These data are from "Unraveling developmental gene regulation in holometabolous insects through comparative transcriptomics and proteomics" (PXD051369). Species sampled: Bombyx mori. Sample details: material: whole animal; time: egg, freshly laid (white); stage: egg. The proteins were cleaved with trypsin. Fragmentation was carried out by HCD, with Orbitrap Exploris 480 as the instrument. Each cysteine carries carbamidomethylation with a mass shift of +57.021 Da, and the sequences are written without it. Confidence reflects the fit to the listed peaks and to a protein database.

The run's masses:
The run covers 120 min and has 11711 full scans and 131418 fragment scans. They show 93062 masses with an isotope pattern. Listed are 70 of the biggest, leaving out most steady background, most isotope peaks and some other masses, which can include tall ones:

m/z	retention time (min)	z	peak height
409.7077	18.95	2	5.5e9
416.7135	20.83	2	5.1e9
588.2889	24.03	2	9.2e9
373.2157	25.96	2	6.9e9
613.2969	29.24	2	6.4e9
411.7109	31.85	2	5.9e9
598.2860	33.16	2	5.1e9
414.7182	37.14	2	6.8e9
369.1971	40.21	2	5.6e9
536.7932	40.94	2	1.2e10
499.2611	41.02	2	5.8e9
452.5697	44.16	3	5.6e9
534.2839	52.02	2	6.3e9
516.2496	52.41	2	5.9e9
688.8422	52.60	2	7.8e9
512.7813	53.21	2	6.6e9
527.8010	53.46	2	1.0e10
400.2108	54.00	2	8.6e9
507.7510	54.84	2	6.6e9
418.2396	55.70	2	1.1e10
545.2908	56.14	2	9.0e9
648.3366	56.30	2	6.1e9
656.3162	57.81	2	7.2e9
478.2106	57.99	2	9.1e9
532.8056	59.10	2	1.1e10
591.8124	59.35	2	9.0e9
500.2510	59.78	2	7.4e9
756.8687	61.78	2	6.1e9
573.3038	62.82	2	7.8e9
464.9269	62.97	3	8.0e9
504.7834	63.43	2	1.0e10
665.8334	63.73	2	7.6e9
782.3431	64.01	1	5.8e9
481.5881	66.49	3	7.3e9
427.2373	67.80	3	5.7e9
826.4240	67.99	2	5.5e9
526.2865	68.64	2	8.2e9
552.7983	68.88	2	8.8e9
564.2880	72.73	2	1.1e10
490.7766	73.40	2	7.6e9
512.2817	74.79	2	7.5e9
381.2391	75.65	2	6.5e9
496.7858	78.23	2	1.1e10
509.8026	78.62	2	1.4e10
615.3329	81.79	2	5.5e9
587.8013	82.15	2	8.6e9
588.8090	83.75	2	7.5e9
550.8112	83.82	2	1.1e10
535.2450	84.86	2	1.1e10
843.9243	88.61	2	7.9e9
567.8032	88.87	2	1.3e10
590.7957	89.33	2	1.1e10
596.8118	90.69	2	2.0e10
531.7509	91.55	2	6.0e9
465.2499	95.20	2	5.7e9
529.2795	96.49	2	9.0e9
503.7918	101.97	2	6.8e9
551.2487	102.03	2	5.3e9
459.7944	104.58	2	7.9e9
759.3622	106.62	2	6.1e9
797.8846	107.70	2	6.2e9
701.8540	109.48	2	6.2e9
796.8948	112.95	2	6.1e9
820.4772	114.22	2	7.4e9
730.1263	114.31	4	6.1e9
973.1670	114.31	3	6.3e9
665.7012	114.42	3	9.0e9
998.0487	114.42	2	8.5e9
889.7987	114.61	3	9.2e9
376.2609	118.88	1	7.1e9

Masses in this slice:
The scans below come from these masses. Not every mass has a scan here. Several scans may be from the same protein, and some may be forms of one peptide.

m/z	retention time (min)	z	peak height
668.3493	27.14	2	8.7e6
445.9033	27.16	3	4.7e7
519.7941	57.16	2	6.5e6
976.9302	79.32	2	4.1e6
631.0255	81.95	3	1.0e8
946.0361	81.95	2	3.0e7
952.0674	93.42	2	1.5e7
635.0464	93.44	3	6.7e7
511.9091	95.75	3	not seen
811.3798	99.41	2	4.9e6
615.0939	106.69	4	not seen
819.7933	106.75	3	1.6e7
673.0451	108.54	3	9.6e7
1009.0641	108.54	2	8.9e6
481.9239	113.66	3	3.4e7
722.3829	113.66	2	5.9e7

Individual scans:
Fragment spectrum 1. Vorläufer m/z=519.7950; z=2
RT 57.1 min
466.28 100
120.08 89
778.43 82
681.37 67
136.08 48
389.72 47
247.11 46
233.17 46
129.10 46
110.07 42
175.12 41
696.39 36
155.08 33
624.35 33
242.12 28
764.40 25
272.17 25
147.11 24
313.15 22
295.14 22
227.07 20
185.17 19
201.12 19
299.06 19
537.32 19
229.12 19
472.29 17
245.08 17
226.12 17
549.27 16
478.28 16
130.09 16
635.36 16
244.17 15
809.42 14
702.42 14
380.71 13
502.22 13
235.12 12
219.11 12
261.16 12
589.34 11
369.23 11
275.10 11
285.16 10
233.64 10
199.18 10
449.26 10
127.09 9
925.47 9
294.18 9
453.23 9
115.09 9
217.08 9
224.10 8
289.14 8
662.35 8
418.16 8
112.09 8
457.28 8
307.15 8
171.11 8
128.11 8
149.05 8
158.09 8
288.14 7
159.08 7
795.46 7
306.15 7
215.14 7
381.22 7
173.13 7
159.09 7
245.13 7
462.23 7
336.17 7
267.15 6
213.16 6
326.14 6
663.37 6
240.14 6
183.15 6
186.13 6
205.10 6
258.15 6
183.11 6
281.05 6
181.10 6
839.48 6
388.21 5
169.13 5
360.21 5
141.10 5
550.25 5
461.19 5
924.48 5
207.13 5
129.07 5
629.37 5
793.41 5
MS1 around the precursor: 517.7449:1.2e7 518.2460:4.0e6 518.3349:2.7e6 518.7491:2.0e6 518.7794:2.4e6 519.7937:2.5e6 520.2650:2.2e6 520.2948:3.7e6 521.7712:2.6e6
Matched peaks:
m/z 112.09: imm(R-NH3)
m/z 120.08: imm(F)
m/z 158.09: y1-NH3
m/z 175.12: y1
m/z 224.10: int(PGS-H2O)
m/z 233.17: a2
m/z 242.12: int(PGS)
m/z 261.16: b2
m/z 272.17: y2
m/z 313.15: int(PGSA)
m/z 369.23: y3
m/z 380.71: y8-H2O(2+)
m/z 389.72: y8(2+)
m/z 466.28: y4
m/z 537.32: y5
m/z 624.35: y6
m/z 663.37: y7-H2O
m/z 681.37: y7
m/z 778.43: y8
Ranked matches: {"LFPGSAPPPR": 0.99}
From: non-specific serine/threonine protein kinase (101735523, A0A8R1WMC5)

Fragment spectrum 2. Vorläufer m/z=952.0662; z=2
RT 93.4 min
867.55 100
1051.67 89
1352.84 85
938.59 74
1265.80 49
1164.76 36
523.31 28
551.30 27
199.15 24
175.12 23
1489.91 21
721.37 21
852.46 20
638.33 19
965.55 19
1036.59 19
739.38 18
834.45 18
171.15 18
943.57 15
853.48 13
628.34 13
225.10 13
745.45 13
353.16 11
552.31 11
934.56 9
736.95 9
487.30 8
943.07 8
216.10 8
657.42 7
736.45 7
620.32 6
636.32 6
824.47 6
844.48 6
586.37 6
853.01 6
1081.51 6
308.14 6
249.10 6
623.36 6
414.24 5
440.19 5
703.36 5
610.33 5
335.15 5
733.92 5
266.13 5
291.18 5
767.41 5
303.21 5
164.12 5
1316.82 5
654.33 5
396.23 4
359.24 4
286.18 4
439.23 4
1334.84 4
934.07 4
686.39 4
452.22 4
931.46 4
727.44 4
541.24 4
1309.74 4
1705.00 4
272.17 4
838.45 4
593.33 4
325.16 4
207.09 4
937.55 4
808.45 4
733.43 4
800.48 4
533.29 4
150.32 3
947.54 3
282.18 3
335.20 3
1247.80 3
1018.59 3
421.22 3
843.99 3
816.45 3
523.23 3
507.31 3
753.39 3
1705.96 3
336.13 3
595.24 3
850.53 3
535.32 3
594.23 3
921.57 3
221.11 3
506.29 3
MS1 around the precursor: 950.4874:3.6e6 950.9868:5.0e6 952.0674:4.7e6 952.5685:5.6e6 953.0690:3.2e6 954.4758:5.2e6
Matched peaks:
m/z 171.15: a2
m/z 175.12: y1
m/z 199.15: b2
m/z 207.09: int(HS-H2O)
m/z 216.10: int(SQ)
m/z 225.10: int(HS)
m/z 266.13: int(QH)
m/z 282.18: int(LAP)
m/z 286.18: b3
m/z 335.15: int(SQH-H2O)
m/z 353.16: int(SQH)
m/z 359.24: y3
m/z 396.23: b4-H2O
m/z 414.24: b4
m/z 439.23: int(HSTI)
m/z 440.19: int(SQHS)
m/z 487.30: y4
m/z 523.31: a5
m/z 533.29: b5-H2O
m/z 551.30: b5
m/z 586.37: y5
m/z 610.33: a6
m/z 620.32: b6-H2O
m/z 638.33: b6
m/z 657.42: y6
m/z 721.37: b7-H2O
m/z 736.45: y14-H2O(2+)
m/z 736.95: y14-H2O(2+) isotope
m/z 739.38: b7
m/z 745.45: y14(2+)
m/z 800.48: y15-H2O(2+)
m/z 824.47: a8
m/z 834.45: b8-H2O
m/z 843.99: y16-H2O(2+)
m/z 844.48: y16-NH3(2+)
m/z 850.53: y8-NH3
m/z 852.46: b8
m/z 853.01: y16(2+)
m/z 867.55: y8
m/z 937.55: a9
m/z 938.59: y9
m/z 943.07: parent-H2O(2+)
m/z 943.57: parent-H2O(2+) isotope
m/z 947.54: b9-H2O
m/z 965.55: b9
m/z 1036.59: b10
m/z 1051.67: y10
m/z 1164.76: y11
m/z 1247.80: y12-H2O
m/z 1265.80: y12
m/z 1352.84: y13
m/z 1489.91: y14
m/z 1705.00: y16
Ranked matches: {"VVSQHSTILAPIAVQAIR": 0.99}
From: T-complex protein 1 subunit delta (692795, Q2F6C4)

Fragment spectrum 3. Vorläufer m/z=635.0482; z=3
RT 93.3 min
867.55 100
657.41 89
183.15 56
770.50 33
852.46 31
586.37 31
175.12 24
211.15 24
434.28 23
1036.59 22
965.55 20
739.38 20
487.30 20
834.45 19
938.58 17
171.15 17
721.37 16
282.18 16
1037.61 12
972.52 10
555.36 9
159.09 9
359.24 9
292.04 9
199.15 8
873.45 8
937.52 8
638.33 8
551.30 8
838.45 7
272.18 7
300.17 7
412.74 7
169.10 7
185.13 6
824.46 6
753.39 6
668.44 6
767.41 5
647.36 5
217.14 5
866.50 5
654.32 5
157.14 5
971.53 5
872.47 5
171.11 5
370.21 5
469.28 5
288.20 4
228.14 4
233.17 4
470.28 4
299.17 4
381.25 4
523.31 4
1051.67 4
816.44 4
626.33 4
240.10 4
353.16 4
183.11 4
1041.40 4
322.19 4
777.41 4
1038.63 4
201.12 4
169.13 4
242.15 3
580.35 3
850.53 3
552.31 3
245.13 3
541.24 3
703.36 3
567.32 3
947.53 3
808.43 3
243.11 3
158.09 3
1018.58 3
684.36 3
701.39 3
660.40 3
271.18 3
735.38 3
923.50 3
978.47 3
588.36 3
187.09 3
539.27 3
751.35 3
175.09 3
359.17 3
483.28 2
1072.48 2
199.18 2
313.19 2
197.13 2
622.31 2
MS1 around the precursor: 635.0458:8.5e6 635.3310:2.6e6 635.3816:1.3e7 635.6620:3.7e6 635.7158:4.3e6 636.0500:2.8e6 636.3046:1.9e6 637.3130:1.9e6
Same neutral mass as scan 2, in a different charge state and at about the same time. Shared peaks include that scan's y1, y3, y4, y5, y6, y8, y9 and y10.
Matched peaks:
m/z 157.14: int(LA-CO)
m/z 158.09: y1-NH3
m/z 169.10: int(AP)
m/z 171.11: int(AV)
m/z 171.15: a2
m/z 175.12: y1
m/z 183.15: int(PI-CO)
m/z 185.13: int(LA)
m/z 199.15: b2
m/z 211.15: int(PI)
m/z 228.14: int(VQ)
m/z 271.18: y2-NH3
m/z 282.18: int(LAP)
m/z 288.20: y2
m/z 299.17: int(AVQ)
m/z 313.19: int(QAI)
m/z 353.16: int(SQH)
m/z 359.24: y3
m/z 370.21: int(AVQA)
m/z 381.25: int(PIAV)
m/z 434.28: y8(2+)
m/z 470.28: y4-NH3
m/z 483.28: b9(2+)
m/z 487.30: y4
m/z 551.30: b5
m/z 567.32: b11(2+)
m/z 580.35: int(PIAVQA)
m/z 586.37: y5
m/z 638.33: b6
m/z 657.41: y6
m/z 721.37: b7-H2O
m/z 739.38: b7
m/z 770.50: y7
m/z 834.45: b8-H2O
m/z 850.53: y8-NH3
m/z 852.46: b8
m/z 867.55: y8
m/z 938.58: y9
m/z 947.53: b9-H2O
m/z 965.55: b9
m/z 1018.58: b10-H2O
m/z 1036.59: b10
m/z 1051.67: y10
Ranked matches: {"VVSQHSTILAPIAVQAIR": 0.99}
From: T-complex protein 1 subunit delta (692795, Q2F6C4)
Likely co-fragmented peptide: KELLALQAGNDDPFNMK (3+), giving y4 539.27, b5 555.36, b6 668.44, y6 751.35

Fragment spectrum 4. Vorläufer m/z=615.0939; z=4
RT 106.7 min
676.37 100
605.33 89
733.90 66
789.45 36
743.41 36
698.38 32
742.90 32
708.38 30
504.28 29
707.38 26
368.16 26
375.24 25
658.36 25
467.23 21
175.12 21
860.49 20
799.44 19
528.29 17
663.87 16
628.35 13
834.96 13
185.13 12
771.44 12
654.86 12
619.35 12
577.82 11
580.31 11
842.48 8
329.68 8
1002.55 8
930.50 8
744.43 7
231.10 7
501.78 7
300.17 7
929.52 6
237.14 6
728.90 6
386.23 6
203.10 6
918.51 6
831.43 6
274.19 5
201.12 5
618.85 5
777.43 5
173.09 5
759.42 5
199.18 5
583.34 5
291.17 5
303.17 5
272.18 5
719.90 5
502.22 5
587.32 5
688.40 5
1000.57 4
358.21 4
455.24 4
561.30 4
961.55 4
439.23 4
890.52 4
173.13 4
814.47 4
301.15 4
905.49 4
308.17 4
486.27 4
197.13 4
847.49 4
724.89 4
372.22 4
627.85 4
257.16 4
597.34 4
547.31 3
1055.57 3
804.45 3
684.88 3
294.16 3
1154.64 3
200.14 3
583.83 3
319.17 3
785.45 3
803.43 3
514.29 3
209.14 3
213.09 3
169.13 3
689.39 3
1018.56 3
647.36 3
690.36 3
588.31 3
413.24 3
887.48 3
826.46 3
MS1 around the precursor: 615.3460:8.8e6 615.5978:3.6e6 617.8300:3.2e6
Matched peaks:
m/z 173.09: int(TA)
m/z 173.13: int(VT-CO)
m/z 175.12: y1
m/z 185.13: int(AL)
m/z 201.12: int(VT)
m/z 203.10: a2
m/z 209.14: int(HV-CO)
m/z 213.09: b2-H2O
m/z 231.10: b2
m/z 237.14: int(HV)
m/z 257.16: y2-NH3
m/z 274.19: y2
m/z 294.16: y5-H2O(2+)
m/z 303.17: y5(2+)
m/z 329.68: y6-H2O(2+)
m/z 358.21: y3-NH3
m/z 368.16: b3
m/z 375.24: y3
m/z 386.23: y7-H2O(2+)
m/z 439.23: a4
m/z 467.23: b4
m/z 486.27: y4-H2O
m/z 504.28: y4
m/z 528.29: b9(2+)
m/z 577.82: b10(2+)
m/z 580.31: b5
m/z 587.32: y5-H2O
m/z 605.33: y5
m/z 628.35: b11(2+)
m/z 654.86: b12-H2O(2+)
m/z 658.36: y6-H2O
m/z 663.87: b12(2+)
m/z 676.37: y6
m/z 690.36: b6-H2O
m/z 698.38: b13-H2O(2+)
m/z 707.38: b13(2+)
m/z 708.38: b6
m/z 733.90: b14-H2O(2+)
m/z 742.90: b14(2+)
m/z 743.41: b14(2+) isotope
m/z 771.44: y7-H2O
m/z 789.45: y7
m/z 799.44: b15(2+)
m/z 834.96: b16(2+)
m/z 842.48: y8-H2O
m/z 860.49: y8
m/z 890.52: a8
m/z 918.51: b8
m/z 1055.57: b9
m/z 1154.64: b10
Ranked matches: {"TEHVLQPLHVTASALALATETVR": 0.99}
From: T-complex protein 1 subunit delta (692795, Q2F6C4)

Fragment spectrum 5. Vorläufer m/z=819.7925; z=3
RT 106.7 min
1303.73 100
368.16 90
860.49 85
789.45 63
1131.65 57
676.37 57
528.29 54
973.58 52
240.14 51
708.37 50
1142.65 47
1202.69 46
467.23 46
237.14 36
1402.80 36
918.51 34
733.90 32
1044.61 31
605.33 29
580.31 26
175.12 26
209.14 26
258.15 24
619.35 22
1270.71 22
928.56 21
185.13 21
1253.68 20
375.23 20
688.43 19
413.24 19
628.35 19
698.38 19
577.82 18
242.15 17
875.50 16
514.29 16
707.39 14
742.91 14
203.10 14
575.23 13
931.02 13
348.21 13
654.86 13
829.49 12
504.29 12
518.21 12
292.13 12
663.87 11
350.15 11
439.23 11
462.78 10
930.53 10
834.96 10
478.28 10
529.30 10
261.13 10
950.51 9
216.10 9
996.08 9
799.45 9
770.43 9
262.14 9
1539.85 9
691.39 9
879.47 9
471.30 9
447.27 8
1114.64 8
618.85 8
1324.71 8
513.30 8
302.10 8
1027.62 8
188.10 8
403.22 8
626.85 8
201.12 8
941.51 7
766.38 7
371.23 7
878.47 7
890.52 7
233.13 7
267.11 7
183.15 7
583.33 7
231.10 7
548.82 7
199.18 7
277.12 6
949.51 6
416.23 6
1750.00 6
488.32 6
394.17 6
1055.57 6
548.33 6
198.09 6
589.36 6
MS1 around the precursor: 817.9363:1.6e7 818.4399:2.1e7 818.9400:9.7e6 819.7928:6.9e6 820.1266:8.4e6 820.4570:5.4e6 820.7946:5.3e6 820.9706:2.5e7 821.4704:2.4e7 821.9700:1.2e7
Same neutral mass as scan 4, in a different charge state and at about the same time. The peaks in common include scan 4's b14(2+), b15(2+), b16(2+), y1, y5, y6, y7 and y8.
Matched peaks:
m/z 175.12: y1
m/z 185.13: int(AL)
m/z 201.12: int(VT)
m/z 203.10: a2
m/z 209.14: int(HV-CO)
m/z 231.10: b2
m/z 237.14: int(HV)
m/z 242.15: int(LQ)
m/z 267.11: int(EH)
m/z 348.21: int(PLH)
m/z 350.15: b3-H2O
m/z 368.16: b3
m/z 403.22: b7(2+)
m/z 439.23: a4
m/z 447.27: int(PLHV)
m/z 467.23: b4
m/z 478.28: y9-H2O(2+)
m/z 514.29: y10-NH3(2+)
m/z 528.29: b9(2+)
m/z 548.33: int(PLHVT)
m/z 577.82: b10(2+)
m/z 580.31: b5
m/z 605.33: y5
m/z 628.35: b11(2+)
m/z 654.86: b12-H2O(2+)
m/z 663.87: b12(2+)
m/z 676.37: y6
m/z 698.38: b13-H2O(2+)
m/z 707.39: b13(2+)
m/z 708.37: b6
m/z 733.90: b14-H2O(2+)
m/z 742.91: b14(2+)
m/z 770.43: y15(2+)
m/z 789.45: y7
m/z 799.45: b15(2+)
m/z 834.96: b16(2+)
m/z 860.49: y8
m/z 875.50: y17(2+)
m/z 890.52: a8
m/z 918.51: b8
m/z 930.53: y18-H2O(2+)
m/z 931.02: y18-NH3(2+)
m/z 973.58: y9
m/z 996.08: y19(2+)
m/z 1044.61: y10
m/z 1055.57: b9
m/z 1131.65: y11
m/z 1202.69: y12
m/z 1303.73: y13
m/z 1402.80: y14
m/z 1539.85: y15
m/z 1750.00: y17
Ranked matches: {"TEHVLQPLHVTASALALATETVR": 0.99}
From: T-complex protein 1 subunit delta (692795, Q2F6C4)

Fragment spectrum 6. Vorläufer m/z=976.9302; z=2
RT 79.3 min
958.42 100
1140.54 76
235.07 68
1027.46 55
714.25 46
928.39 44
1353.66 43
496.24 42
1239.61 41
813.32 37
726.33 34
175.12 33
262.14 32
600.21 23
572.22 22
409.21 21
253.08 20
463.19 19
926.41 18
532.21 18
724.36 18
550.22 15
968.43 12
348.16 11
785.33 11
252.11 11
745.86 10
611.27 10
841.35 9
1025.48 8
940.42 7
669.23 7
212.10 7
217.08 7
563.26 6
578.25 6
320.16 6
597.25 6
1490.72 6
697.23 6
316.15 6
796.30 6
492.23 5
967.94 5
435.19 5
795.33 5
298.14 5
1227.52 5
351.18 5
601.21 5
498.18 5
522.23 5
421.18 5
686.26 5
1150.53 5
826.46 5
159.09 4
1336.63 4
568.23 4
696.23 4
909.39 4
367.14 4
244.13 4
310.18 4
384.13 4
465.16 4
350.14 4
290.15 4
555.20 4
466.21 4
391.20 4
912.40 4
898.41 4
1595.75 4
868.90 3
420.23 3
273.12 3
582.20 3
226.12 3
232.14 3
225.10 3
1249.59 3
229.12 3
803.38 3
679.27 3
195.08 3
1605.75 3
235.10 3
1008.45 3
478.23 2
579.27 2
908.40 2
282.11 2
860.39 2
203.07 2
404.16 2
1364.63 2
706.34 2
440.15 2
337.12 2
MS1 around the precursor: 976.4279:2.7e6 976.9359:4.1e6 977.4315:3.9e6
Matched peaks:
m/z 175.12: y1
m/z 203.07: int(SD)
m/z 217.08: b2
m/z 252.11: int(HN)
m/z 273.12: y2-NH3
m/z 290.15: y2
m/z 351.18: int(HNV)
m/z 367.14: int(DHN)
m/z 384.13: int(MDH)
m/z 404.16: y3-NH3
m/z 466.21: int(DHNV)
m/z 492.23: y4
m/z 498.18: int(MDHN)
m/z 572.22: a5
m/z 582.20: b5-H2O
m/z 600.21: b5
m/z 686.26: a6
m/z 697.23: b6-NH3
m/z 714.25: b6
m/z 726.33: y6
m/z 745.86: y13(2+)
m/z 785.33: a7
m/z 796.30: b7-NH3
m/z 803.38: y14(2+)
m/z 813.32: b7
m/z 841.35: y7
m/z 868.90: y15(2+)
m/z 908.40: b8-H2O
m/z 909.39: b8-NH3
m/z 926.41: b8
m/z 928.39: y8
m/z 967.94: parent-H2O(2+)
m/z 968.43: parent-NH3(2+)
m/z 1008.45: b9-NH3
m/z 1025.48: b9
m/z 1027.46: y9
m/z 1140.54: y10
m/z 1239.61: y11
m/z 1336.63: y12-NH3
m/z 1353.66: y12
m/z 1490.72: y13
m/z 1605.75: y14
Ranked matches: {"TDMDHNVIVSDYAAMDR": 0.99}
From: T-complex protein 1 subunit delta (692795, Q2F6C4)

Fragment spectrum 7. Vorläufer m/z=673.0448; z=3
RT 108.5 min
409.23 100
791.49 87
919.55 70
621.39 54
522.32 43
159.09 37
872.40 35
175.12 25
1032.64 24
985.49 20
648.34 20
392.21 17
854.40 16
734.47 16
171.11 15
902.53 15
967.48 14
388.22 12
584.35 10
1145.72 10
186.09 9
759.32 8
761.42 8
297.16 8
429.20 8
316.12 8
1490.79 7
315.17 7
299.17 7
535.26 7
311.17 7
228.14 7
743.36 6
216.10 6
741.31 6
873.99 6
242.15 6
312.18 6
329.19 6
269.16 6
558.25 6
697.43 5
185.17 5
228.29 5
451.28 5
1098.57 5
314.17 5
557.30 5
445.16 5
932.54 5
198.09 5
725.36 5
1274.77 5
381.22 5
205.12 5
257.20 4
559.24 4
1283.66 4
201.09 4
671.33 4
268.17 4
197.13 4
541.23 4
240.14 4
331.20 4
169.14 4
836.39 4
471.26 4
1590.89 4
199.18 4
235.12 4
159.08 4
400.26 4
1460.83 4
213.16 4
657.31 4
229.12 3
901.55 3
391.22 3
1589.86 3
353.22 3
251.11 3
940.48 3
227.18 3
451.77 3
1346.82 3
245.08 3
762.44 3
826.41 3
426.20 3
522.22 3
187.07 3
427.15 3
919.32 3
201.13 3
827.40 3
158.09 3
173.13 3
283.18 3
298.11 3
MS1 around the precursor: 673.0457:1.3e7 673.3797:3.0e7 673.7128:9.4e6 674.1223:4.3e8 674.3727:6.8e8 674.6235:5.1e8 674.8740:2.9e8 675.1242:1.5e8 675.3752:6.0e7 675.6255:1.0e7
Matched peaks:
m/z 158.09: y1-NH3
m/z 159.08: int(GT)
m/z 171.11: b2
m/z 173.13: int(TV-CO)
m/z 175.12: y1
m/z 185.17: int(LV-CO)
m/z 186.09: int(QG)
m/z 187.07: int(DA)
m/z 198.09: int(GGT-H2O)
m/z 199.18: int(LI-CO)
m/z 201.09: int(AE)
m/z 201.13: int(TV)
m/z 205.12: y3(2+)
m/z 213.16: int(LV)
m/z 216.10: int(GGT)
m/z 227.18: int(LI)
m/z 228.14: b3
m/z 229.12: int(VE)
m/z 235.12: int(PH)
m/z 242.15: int(IQ)
m/z 245.08: int(ED)
m/z 298.11: int(EDA-H2O)
m/z 299.17: int(IQG)
m/z 311.17: b4-H2O
m/z 312.18: y2
m/z 314.17: int(AEL)
m/z 315.17: int(GGTV)
m/z 316.12: int(EDA)
m/z 329.19: b4
m/z 391.22: y3-H2O
m/z 392.21: y3-NH3
m/z 409.23: y3
m/z 429.20: int(DAEL)
m/z 445.16: int(EDAE)
m/z 451.77: y8-NH3(2+)
m/z 522.32: y4
m/z 557.30: b6
m/z 621.39: y5
m/z 734.47: y6
m/z 743.36: b8
m/z 791.49: y7
m/z 854.40: b9-H2O
m/z 872.40: b9
m/z 902.53: y8-NH3
m/z 919.55: y8
m/z 967.48: b10-H2O
m/z 985.49: b10
m/z 1032.64: y9
m/z 1098.57: b11
m/z 1145.72: y10
m/z 1274.77: y11
m/z 1283.66: b13
m/z 1460.83: y13
m/z 1590.89: b16-H2O
Ranked matches: {"IGGTVEDAELIQGLVIPHR": 0.99}
From: T-complex protein 1 subunit delta (692795, Q2F6C4)

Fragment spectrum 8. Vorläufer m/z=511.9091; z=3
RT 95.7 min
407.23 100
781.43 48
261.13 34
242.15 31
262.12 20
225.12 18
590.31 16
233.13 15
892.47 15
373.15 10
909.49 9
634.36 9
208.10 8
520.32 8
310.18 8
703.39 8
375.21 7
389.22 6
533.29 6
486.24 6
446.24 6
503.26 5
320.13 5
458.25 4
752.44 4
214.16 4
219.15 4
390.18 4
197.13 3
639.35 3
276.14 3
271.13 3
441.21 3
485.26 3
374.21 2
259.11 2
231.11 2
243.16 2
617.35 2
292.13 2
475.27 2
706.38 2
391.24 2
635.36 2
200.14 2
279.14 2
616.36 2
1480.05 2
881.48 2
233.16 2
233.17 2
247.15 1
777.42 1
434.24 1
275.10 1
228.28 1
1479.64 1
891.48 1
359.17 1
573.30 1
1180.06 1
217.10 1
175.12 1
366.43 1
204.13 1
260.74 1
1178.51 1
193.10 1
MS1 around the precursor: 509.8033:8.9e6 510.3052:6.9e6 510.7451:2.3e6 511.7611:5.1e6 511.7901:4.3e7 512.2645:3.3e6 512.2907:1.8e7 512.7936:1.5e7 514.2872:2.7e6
Matched peaks: nothing assigned
Ranked matches: unknown

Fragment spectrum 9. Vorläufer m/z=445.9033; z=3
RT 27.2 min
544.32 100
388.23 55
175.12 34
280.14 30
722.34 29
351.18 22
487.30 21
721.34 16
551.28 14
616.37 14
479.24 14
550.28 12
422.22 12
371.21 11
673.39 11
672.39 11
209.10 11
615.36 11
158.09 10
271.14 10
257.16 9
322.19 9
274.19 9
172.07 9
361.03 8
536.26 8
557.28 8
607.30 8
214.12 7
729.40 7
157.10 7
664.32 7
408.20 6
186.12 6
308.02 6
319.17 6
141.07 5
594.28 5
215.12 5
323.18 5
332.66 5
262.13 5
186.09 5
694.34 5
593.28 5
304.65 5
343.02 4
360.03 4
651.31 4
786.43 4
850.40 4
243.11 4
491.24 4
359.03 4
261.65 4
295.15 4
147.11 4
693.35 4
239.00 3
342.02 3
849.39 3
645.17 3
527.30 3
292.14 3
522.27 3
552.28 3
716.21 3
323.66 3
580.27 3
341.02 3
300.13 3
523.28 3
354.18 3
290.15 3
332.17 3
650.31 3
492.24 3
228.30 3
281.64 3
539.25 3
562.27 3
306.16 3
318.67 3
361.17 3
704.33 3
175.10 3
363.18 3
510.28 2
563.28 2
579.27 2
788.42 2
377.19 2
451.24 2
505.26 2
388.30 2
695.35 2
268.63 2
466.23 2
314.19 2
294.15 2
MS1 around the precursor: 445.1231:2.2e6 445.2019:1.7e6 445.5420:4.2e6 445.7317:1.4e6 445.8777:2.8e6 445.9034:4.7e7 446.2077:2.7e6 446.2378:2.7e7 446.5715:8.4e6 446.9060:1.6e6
Matched peaks:
m/z 157.10: int(GV)
m/z 158.09: y1-NH3
m/z 172.07: int(GGG)
m/z 175.12: y1
m/z 186.09: int(GAG)
m/z 186.12: int(VN-CO)
m/z 209.10: int(AH)
m/z 214.12: int(VN)
m/z 243.11: int(GAGG)
m/z 257.16: y2-NH3
m/z 262.13: b3-H2O
m/z 271.14: int(GVN)
m/z 274.19: y2
m/z 280.14: b3
m/z 295.15: b8-H2O(2+)
m/z 323.18: a4
m/z 323.66: b9-H2O(2+)
m/z 332.66: b9(2+)
m/z 351.18: b4
m/z 361.17: b10(2+)
m/z 371.21: y3-NH3
m/z 388.23: y3
m/z 422.22: b5
m/z 451.24: a6
m/z 479.24: b6
m/z 487.30: y4
m/z 527.30: y5-NH3
m/z 544.32: y5
m/z 550.28: b7
m/z 607.30: b8
m/z 615.36: y6
m/z 664.32: b9
m/z 672.39: y7
m/z 693.35: a10
m/z 721.34: b10
m/z 729.40: y8
m/z 786.43: y9
Ranked matches: {"AAHAAGAGGGAGVNVR": 0.99}
From: T-complex protein 1 subunit delta (692795, Q2F6C4)

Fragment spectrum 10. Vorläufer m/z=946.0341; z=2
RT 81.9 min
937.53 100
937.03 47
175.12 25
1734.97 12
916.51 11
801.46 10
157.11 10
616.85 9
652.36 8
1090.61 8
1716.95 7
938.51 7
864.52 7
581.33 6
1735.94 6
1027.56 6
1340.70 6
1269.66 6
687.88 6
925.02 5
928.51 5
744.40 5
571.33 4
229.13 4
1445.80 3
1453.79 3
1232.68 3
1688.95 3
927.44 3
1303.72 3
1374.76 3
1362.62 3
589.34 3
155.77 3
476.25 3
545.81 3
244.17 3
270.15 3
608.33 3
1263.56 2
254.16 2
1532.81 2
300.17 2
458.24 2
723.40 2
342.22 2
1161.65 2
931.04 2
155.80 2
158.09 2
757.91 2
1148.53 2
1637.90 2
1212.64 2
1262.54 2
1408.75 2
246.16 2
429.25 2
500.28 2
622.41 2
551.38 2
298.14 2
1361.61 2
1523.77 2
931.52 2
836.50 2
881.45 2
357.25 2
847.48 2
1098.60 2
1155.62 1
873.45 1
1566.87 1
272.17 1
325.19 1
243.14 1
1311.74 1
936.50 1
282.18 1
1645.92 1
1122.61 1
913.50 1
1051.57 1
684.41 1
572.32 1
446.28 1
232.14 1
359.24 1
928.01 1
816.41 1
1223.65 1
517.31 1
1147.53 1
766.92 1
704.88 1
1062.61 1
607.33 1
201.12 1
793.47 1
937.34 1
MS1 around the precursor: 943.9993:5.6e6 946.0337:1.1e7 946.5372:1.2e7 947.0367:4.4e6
Matched peaks:
m/z 157.11: y1-H2O
m/z 158.09: y1-NH3
m/z 175.12: y1
m/z 201.12: int(SL)
m/z 229.13: y2-NH3
m/z 246.16: y2
m/z 254.16: b2
m/z 282.18: int(PAL)
m/z 298.14: int(APE)
m/z 342.22: y3-NH3
m/z 359.24: y3
m/z 429.25: y4-NH3
m/z 446.28: y4
m/z 500.28: y5-NH3
m/z 517.31: y5
m/z 545.81: b12(2+)
m/z 551.38: b5
m/z 571.33: y6-NH3
m/z 572.32: b13-H2O(2+)
m/z 581.33: b13(2+)
m/z 608.33: b14-NH3(2+)
m/z 616.85: b14(2+)
m/z 622.41: b6
m/z 652.36: b15(2+)
m/z 687.88: b16(2+)
m/z 723.40: b17(2+)
m/z 757.91: b18-H2O(2+)
m/z 766.92: b18(2+)
m/z 793.47: b9
m/z 801.46: y9
m/z 847.48: b10-NH3
m/z 864.52: b10
m/z 937.03: parent-H2O(2+)
m/z 937.53: parent-NH3(2+)
m/z 1027.56: y11
m/z 1062.61: a12
m/z 1090.61: b12
m/z 1098.60: y12
m/z 1155.62: y13
m/z 1161.65: b13
m/z 1212.64: y14
m/z 1232.68: b14
m/z 1269.66: y15
m/z 1303.72: b15
m/z 1340.70: y16
m/z 1374.76: b16
m/z 1445.80: b17
m/z 1453.79: y17
m/z 1532.81: b18
m/z 1566.87: y18
m/z 1637.90: y19
m/z 1645.92: b19
m/z 1688.95: a20
m/z 1716.95: b20
m/z 1734.97: y20
Ranked matches: {"RPALLAGGGAPEAAAAASLAR": 0.99}
From: T-complex protein 1 subunit delta (692795, Q2F6C4)

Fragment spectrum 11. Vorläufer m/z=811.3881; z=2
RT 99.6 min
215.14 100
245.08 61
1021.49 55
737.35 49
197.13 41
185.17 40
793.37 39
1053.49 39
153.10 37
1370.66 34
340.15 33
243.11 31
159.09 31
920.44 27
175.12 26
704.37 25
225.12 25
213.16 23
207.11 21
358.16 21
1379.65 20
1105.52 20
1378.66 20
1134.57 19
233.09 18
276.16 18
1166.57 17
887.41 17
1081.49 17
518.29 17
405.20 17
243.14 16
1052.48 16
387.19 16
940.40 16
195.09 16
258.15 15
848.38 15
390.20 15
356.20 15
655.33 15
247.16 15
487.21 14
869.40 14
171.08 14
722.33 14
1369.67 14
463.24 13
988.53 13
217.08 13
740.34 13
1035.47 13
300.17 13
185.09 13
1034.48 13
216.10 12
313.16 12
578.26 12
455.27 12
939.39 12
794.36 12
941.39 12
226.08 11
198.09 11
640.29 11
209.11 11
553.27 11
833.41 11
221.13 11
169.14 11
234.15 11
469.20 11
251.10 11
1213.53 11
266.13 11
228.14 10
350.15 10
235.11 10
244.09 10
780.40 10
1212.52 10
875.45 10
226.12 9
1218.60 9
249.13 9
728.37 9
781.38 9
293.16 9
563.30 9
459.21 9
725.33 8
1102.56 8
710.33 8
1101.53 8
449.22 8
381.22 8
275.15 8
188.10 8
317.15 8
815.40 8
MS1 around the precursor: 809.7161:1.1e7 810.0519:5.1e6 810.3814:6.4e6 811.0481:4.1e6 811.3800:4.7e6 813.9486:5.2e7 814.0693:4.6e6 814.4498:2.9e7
Matched peaks:
m/z 159.09: imm(W)
m/z 215.14: a2
m/z 225.12: b2-H2O
m/z 243.14: b2
m/z 258.15: y2-H2O
m/z 276.16: y2
m/z 340.15: b3-H2O
m/z 358.16: b3
m/z 387.19: y3-H2O
m/z 405.20: y3
m/z 459.21: a4
m/z 469.20: b4-H2O
m/z 487.21: b4
m/z 518.29: y4
m/z 704.37: y5
m/z 737.35: y12-H2O(2+)
m/z 815.40: y6-H2O
m/z 833.41: y6
m/z 920.44: y7
m/z 1021.49: y8
m/z 1134.57: y9
m/z 1378.66: y11
m/z 1379.65: y11 isotope
Ranked matches: {"EIDELTSEWLEEK picked at isotope +1": 0.99}
From: Glia maturation factor beta (100101176, Q1HPS3)

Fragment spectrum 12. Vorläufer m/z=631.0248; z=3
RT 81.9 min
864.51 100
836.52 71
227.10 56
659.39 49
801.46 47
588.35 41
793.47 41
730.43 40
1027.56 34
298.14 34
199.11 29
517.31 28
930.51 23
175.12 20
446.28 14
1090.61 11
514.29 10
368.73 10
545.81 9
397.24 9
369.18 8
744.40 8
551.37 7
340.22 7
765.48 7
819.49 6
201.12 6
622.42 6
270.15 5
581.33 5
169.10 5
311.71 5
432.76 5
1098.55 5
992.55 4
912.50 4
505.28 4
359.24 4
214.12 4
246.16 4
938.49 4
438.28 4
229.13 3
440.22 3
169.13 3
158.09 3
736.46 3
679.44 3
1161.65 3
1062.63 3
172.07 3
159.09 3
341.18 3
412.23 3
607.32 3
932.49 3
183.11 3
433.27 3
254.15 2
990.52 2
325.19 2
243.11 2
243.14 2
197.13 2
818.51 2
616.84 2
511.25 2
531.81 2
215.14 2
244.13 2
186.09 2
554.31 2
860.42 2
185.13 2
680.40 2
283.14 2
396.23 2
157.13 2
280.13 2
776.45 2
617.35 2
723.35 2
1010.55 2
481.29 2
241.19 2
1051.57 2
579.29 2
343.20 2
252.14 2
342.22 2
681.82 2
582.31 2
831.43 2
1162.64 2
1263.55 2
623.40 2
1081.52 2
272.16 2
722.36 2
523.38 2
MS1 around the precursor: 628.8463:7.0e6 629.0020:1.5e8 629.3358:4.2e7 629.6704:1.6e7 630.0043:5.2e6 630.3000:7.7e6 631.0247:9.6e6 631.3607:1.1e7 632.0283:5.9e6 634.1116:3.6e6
The same neutral mass as scan 10, at another charge and at about the same time. The peaks in common include that scan's b14(2+), y1, y2, y3, y4, y5, y9 and y11.
Matched peaks:
m/z 157.13: int(AL-CO)
m/z 158.09: y1-NH3
m/z 169.10: int(PA)
m/z 172.07: int(GGG)
m/z 175.12: y1
m/z 183.11: int(SL-H2O)
m/z 185.13: int(AL)
m/z 186.09: int(AGG)
m/z 199.11: int(PE-CO)
m/z 201.12: int(SL)
m/z 214.12: int(AAA)
m/z 227.10: int(PE)
m/z 229.13: y2-NH3
m/z 243.11: int(AGGG)
m/z 246.16: y2
m/z 254.15: int(ASL-H2O)
m/z 272.16: int(ASL)
m/z 280.13: int(APE-H2O)
m/z 283.14: int(GGAP)
m/z 298.14: int(APE)
m/z 311.71: b6(2+)
m/z 340.22: b7(2+)
m/z 342.22: y3-NH3
m/z 359.24: y3
m/z 368.73: b8(2+)
m/z 369.18: int(APEA)
m/z 397.24: b9(2+)
m/z 432.76: b10(2+)
m/z 438.28: b4
m/z 440.22: int(PEAAA)
m/z 446.28: y4
m/z 505.28: y11-H2O(2+)
m/z 511.25: int(PEAAAA)
m/z 514.29: y11(2+)
m/z 517.31: y5
m/z 523.38: a5
m/z 545.81: b12(2+)
m/z 551.37: b5
m/z 581.33: b13(2+)
m/z 588.35: y6
m/z 616.84: b14(2+)
m/z 659.39: y7
m/z 679.44: b7
m/z 730.43: y8
m/z 736.46: b8
m/z 765.48: a9
m/z 776.45: b9-NH3
m/z 793.47: b9
m/z 801.46: y9
m/z 836.52: a10
m/z 864.51: b10
m/z 912.50: y10-H2O
m/z 930.51: y10
m/z 1027.56: y11
m/z 1090.61: b12
m/z 1161.65: b13
Ranked matches: {"RPALLAGGGAPEAAAAASLAR": 0.99}
From: T-complex protein 1 subunit delta (692795, Q2F6C4)

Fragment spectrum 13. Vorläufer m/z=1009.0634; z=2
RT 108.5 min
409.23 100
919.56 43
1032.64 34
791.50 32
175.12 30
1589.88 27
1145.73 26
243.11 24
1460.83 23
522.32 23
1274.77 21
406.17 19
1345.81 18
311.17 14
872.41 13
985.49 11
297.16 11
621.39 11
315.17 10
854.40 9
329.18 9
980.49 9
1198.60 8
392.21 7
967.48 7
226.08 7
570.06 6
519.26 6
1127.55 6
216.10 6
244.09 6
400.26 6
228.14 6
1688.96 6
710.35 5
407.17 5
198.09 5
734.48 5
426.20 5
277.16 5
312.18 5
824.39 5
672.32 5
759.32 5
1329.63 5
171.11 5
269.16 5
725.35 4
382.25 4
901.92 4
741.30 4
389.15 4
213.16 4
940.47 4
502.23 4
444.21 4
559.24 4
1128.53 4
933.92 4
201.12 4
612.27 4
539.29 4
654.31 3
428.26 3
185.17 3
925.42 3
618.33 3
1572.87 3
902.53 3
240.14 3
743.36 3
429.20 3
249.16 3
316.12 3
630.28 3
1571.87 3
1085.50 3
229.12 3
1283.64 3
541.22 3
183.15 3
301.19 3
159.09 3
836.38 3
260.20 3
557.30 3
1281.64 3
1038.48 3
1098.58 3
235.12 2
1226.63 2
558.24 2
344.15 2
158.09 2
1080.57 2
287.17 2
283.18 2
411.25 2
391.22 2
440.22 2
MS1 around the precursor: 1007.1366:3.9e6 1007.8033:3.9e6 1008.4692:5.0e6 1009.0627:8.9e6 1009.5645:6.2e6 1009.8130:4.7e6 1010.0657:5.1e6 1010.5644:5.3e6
Same neutral mass as scan 7, in a different charge state and at about the same time. Recurring here: that scan's y5, y6, y7, y8, y9, y10, y11 and y13.
Matched peaks:
m/z 158.09: y1-NH3
m/z 171.11: b2
m/z 175.12: y1
m/z 185.17: int(LV-CO)
m/z 198.09: int(GGT-H2O)
m/z 201.12: int(TV)
m/z 213.16: int(LV)
m/z 216.10: int(GGT)
m/z 228.14: b3
m/z 229.12: int(VE)
m/z 235.12: int(PH)
m/z 301.19: a4
m/z 311.17: b4-H2O
m/z 312.18: y2
m/z 315.17: int(GGTV)
m/z 316.12: int(EDA)
m/z 329.18: b4
m/z 344.15: int(VED)
m/z 391.22: y3-H2O
m/z 392.21: y3-NH3
m/z 400.26: a5
m/z 409.23: y3
m/z 428.26: b5
m/z 522.32: y4
m/z 539.29: b6-H2O
m/z 557.30: b6
m/z 621.39: y5
m/z 654.31: b7-H2O
m/z 672.32: b7
m/z 725.35: b8-H2O
m/z 734.48: y6
m/z 743.36: b8
m/z 791.50: y7
m/z 854.40: b9-H2O
m/z 872.41: b9
m/z 902.53: y8-NH3
m/z 919.56: y8
m/z 967.48: b10-H2O
m/z 985.49: b10
m/z 1032.64: y9
m/z 1080.57: b11-H2O
m/z 1098.58: b11
m/z 1145.73: y10
m/z 1226.63: b12
m/z 1274.77: y11
m/z 1345.81: y12
m/z 1460.83: y13
m/z 1571.87: y14-H2O
m/z 1572.87: y14-H2O isotope
m/z 1589.88: y14
m/z 1688.96: y15
Ranked matches: {"IGGTVEDAELIQGLVIPHR": 0.99}
From: T-complex protein 1 subunit delta (692795, Q2F6C4)

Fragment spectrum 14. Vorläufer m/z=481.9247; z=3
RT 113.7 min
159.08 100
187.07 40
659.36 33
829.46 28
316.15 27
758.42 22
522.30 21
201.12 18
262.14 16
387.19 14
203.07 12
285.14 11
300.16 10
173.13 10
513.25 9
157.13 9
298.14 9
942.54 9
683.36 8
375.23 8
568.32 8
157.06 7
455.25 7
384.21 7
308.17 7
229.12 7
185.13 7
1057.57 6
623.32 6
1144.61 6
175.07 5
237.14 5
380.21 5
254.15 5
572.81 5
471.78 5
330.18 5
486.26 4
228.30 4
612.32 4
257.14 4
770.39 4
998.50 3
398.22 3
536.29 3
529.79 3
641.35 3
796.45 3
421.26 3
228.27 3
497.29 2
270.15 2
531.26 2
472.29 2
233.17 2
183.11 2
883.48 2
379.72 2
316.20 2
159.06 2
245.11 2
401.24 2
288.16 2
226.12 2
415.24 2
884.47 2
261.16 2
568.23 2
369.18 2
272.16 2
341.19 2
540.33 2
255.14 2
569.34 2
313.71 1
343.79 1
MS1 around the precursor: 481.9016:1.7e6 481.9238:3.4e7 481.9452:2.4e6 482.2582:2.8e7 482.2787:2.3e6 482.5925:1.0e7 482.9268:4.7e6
Matched peaks:
m/z 157.13: int(AL-CO)
m/z 159.08: a2
m/z 173.13: int(LS-CO)
m/z 175.07: int(SD-CO)
m/z 183.11: int(LS-H2O)
m/z 185.13: int(AL)
m/z 187.07: b2
m/z 201.12: int(LS)
m/z 203.07: int(SD)
m/z 229.12: int(DL)
m/z 233.17: int(FL-CO)
m/z 237.14: int(VH)
m/z 245.11: y2-NH3
m/z 257.14: int(HF-CO)
m/z 261.16: int(FL)
m/z 262.14: y2
m/z 272.16: a3
m/z 285.14: int(HF)
m/z 298.14: int(LSD-H2O)
m/z 300.16: b3
m/z 308.17: int(AVH)
m/z 316.15: int(LSD)
m/z 330.18: y5(2+)
m/z 369.18: b4-H2O
m/z 375.23: y3
m/z 379.72: y6(2+)
m/z 384.21: int(VHF)
m/z 387.19: b4
m/z 398.22: int(HFL)
m/z 415.24: y7(2+)
m/z 421.26: int(LAVH)
m/z 455.25: int(AVHF)
m/z 471.78: y8(2+)
m/z 513.25: int(HFLD)
m/z 522.30: y4
m/z 572.81: y10(2+)
m/z 641.35: y5-H2O
m/z 659.36: y5
m/z 758.42: y6
m/z 829.46: y7
m/z 942.54: y8
m/z 1057.57: y9
m/z 1144.61: y10
Ranked matches: {"DALSDLAVHFLDK": 0.99}
From: T-complex protein 1 subunit delta (692795, Q2F6C4)

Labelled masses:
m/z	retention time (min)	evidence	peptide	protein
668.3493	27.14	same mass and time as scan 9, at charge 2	AAHAAGAGGGAGVNVR	T-complex protein 1 subunit delta (Q2F6C4)
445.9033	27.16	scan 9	AAHAAGAGGGAGVNVR	T-complex protein 1 subunit delta (Q2F6C4)
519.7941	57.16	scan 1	LFPGSAPPPR	non-specific serine/threonine protein kinase (A0A8R1WMC5)
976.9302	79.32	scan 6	TDMDHNVIVSDYAAMDR	T-complex protein 1 subunit delta (Q2F6C4)
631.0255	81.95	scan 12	RPALLAGGGAPEAAAAASLAR	T-complex protein 1 subunit delta (Q2F6C4)
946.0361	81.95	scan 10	RPALLAGGGAPEAAAAASLAR	T-complex protein 1 subunit delta (Q2F6C4)
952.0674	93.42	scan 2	VVSQHSTILAPIAVQAIR	T-complex protein 1 subunit delta (Q2F6C4)
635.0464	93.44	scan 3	VVSQHSTILAPIAVQAIR	T-complex protein 1 subunit delta (Q2F6C4)
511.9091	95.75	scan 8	not assigned	-
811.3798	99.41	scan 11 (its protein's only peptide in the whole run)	EIDELTSEWLEEK picked at isotope +1	Glia maturation factor beta (Q1HPS3) (rests on one peptide)
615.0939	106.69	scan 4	TEHVLQPLHVTASALALATETVR	T-complex protein 1 subunit delta (Q2F6C4)
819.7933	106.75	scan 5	TEHVLQPLHVTASALALATETVR	T-complex protein 1 subunit delta (Q2F6C4)
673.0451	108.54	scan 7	IGGTVEDAELIQGLVIPHR	T-complex protein 1 subunit delta (Q2F6C4)
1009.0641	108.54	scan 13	IGGTVEDAELIQGLVIPHR	T-complex protein 1 subunit delta (Q2F6C4)
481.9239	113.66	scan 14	DALSDLAVHFLDK	T-complex protein 1 subunit delta (Q2F6C4)
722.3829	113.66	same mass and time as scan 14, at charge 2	DALSDLAVHFLDK	T-complex protein 1 subunit delta (Q2F6C4)

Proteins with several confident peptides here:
- Scans 2, 3, 4, 5, 6, 7, 9, 10, 12, 13 and 14: 7 peptides of T-complex protein 1 subunit delta (692795, Q2F6C4). These scans cover residues 168-185, 210-228, 255-271, 304-316, 414-434, 478-493 and 502-524 of its 537 residues.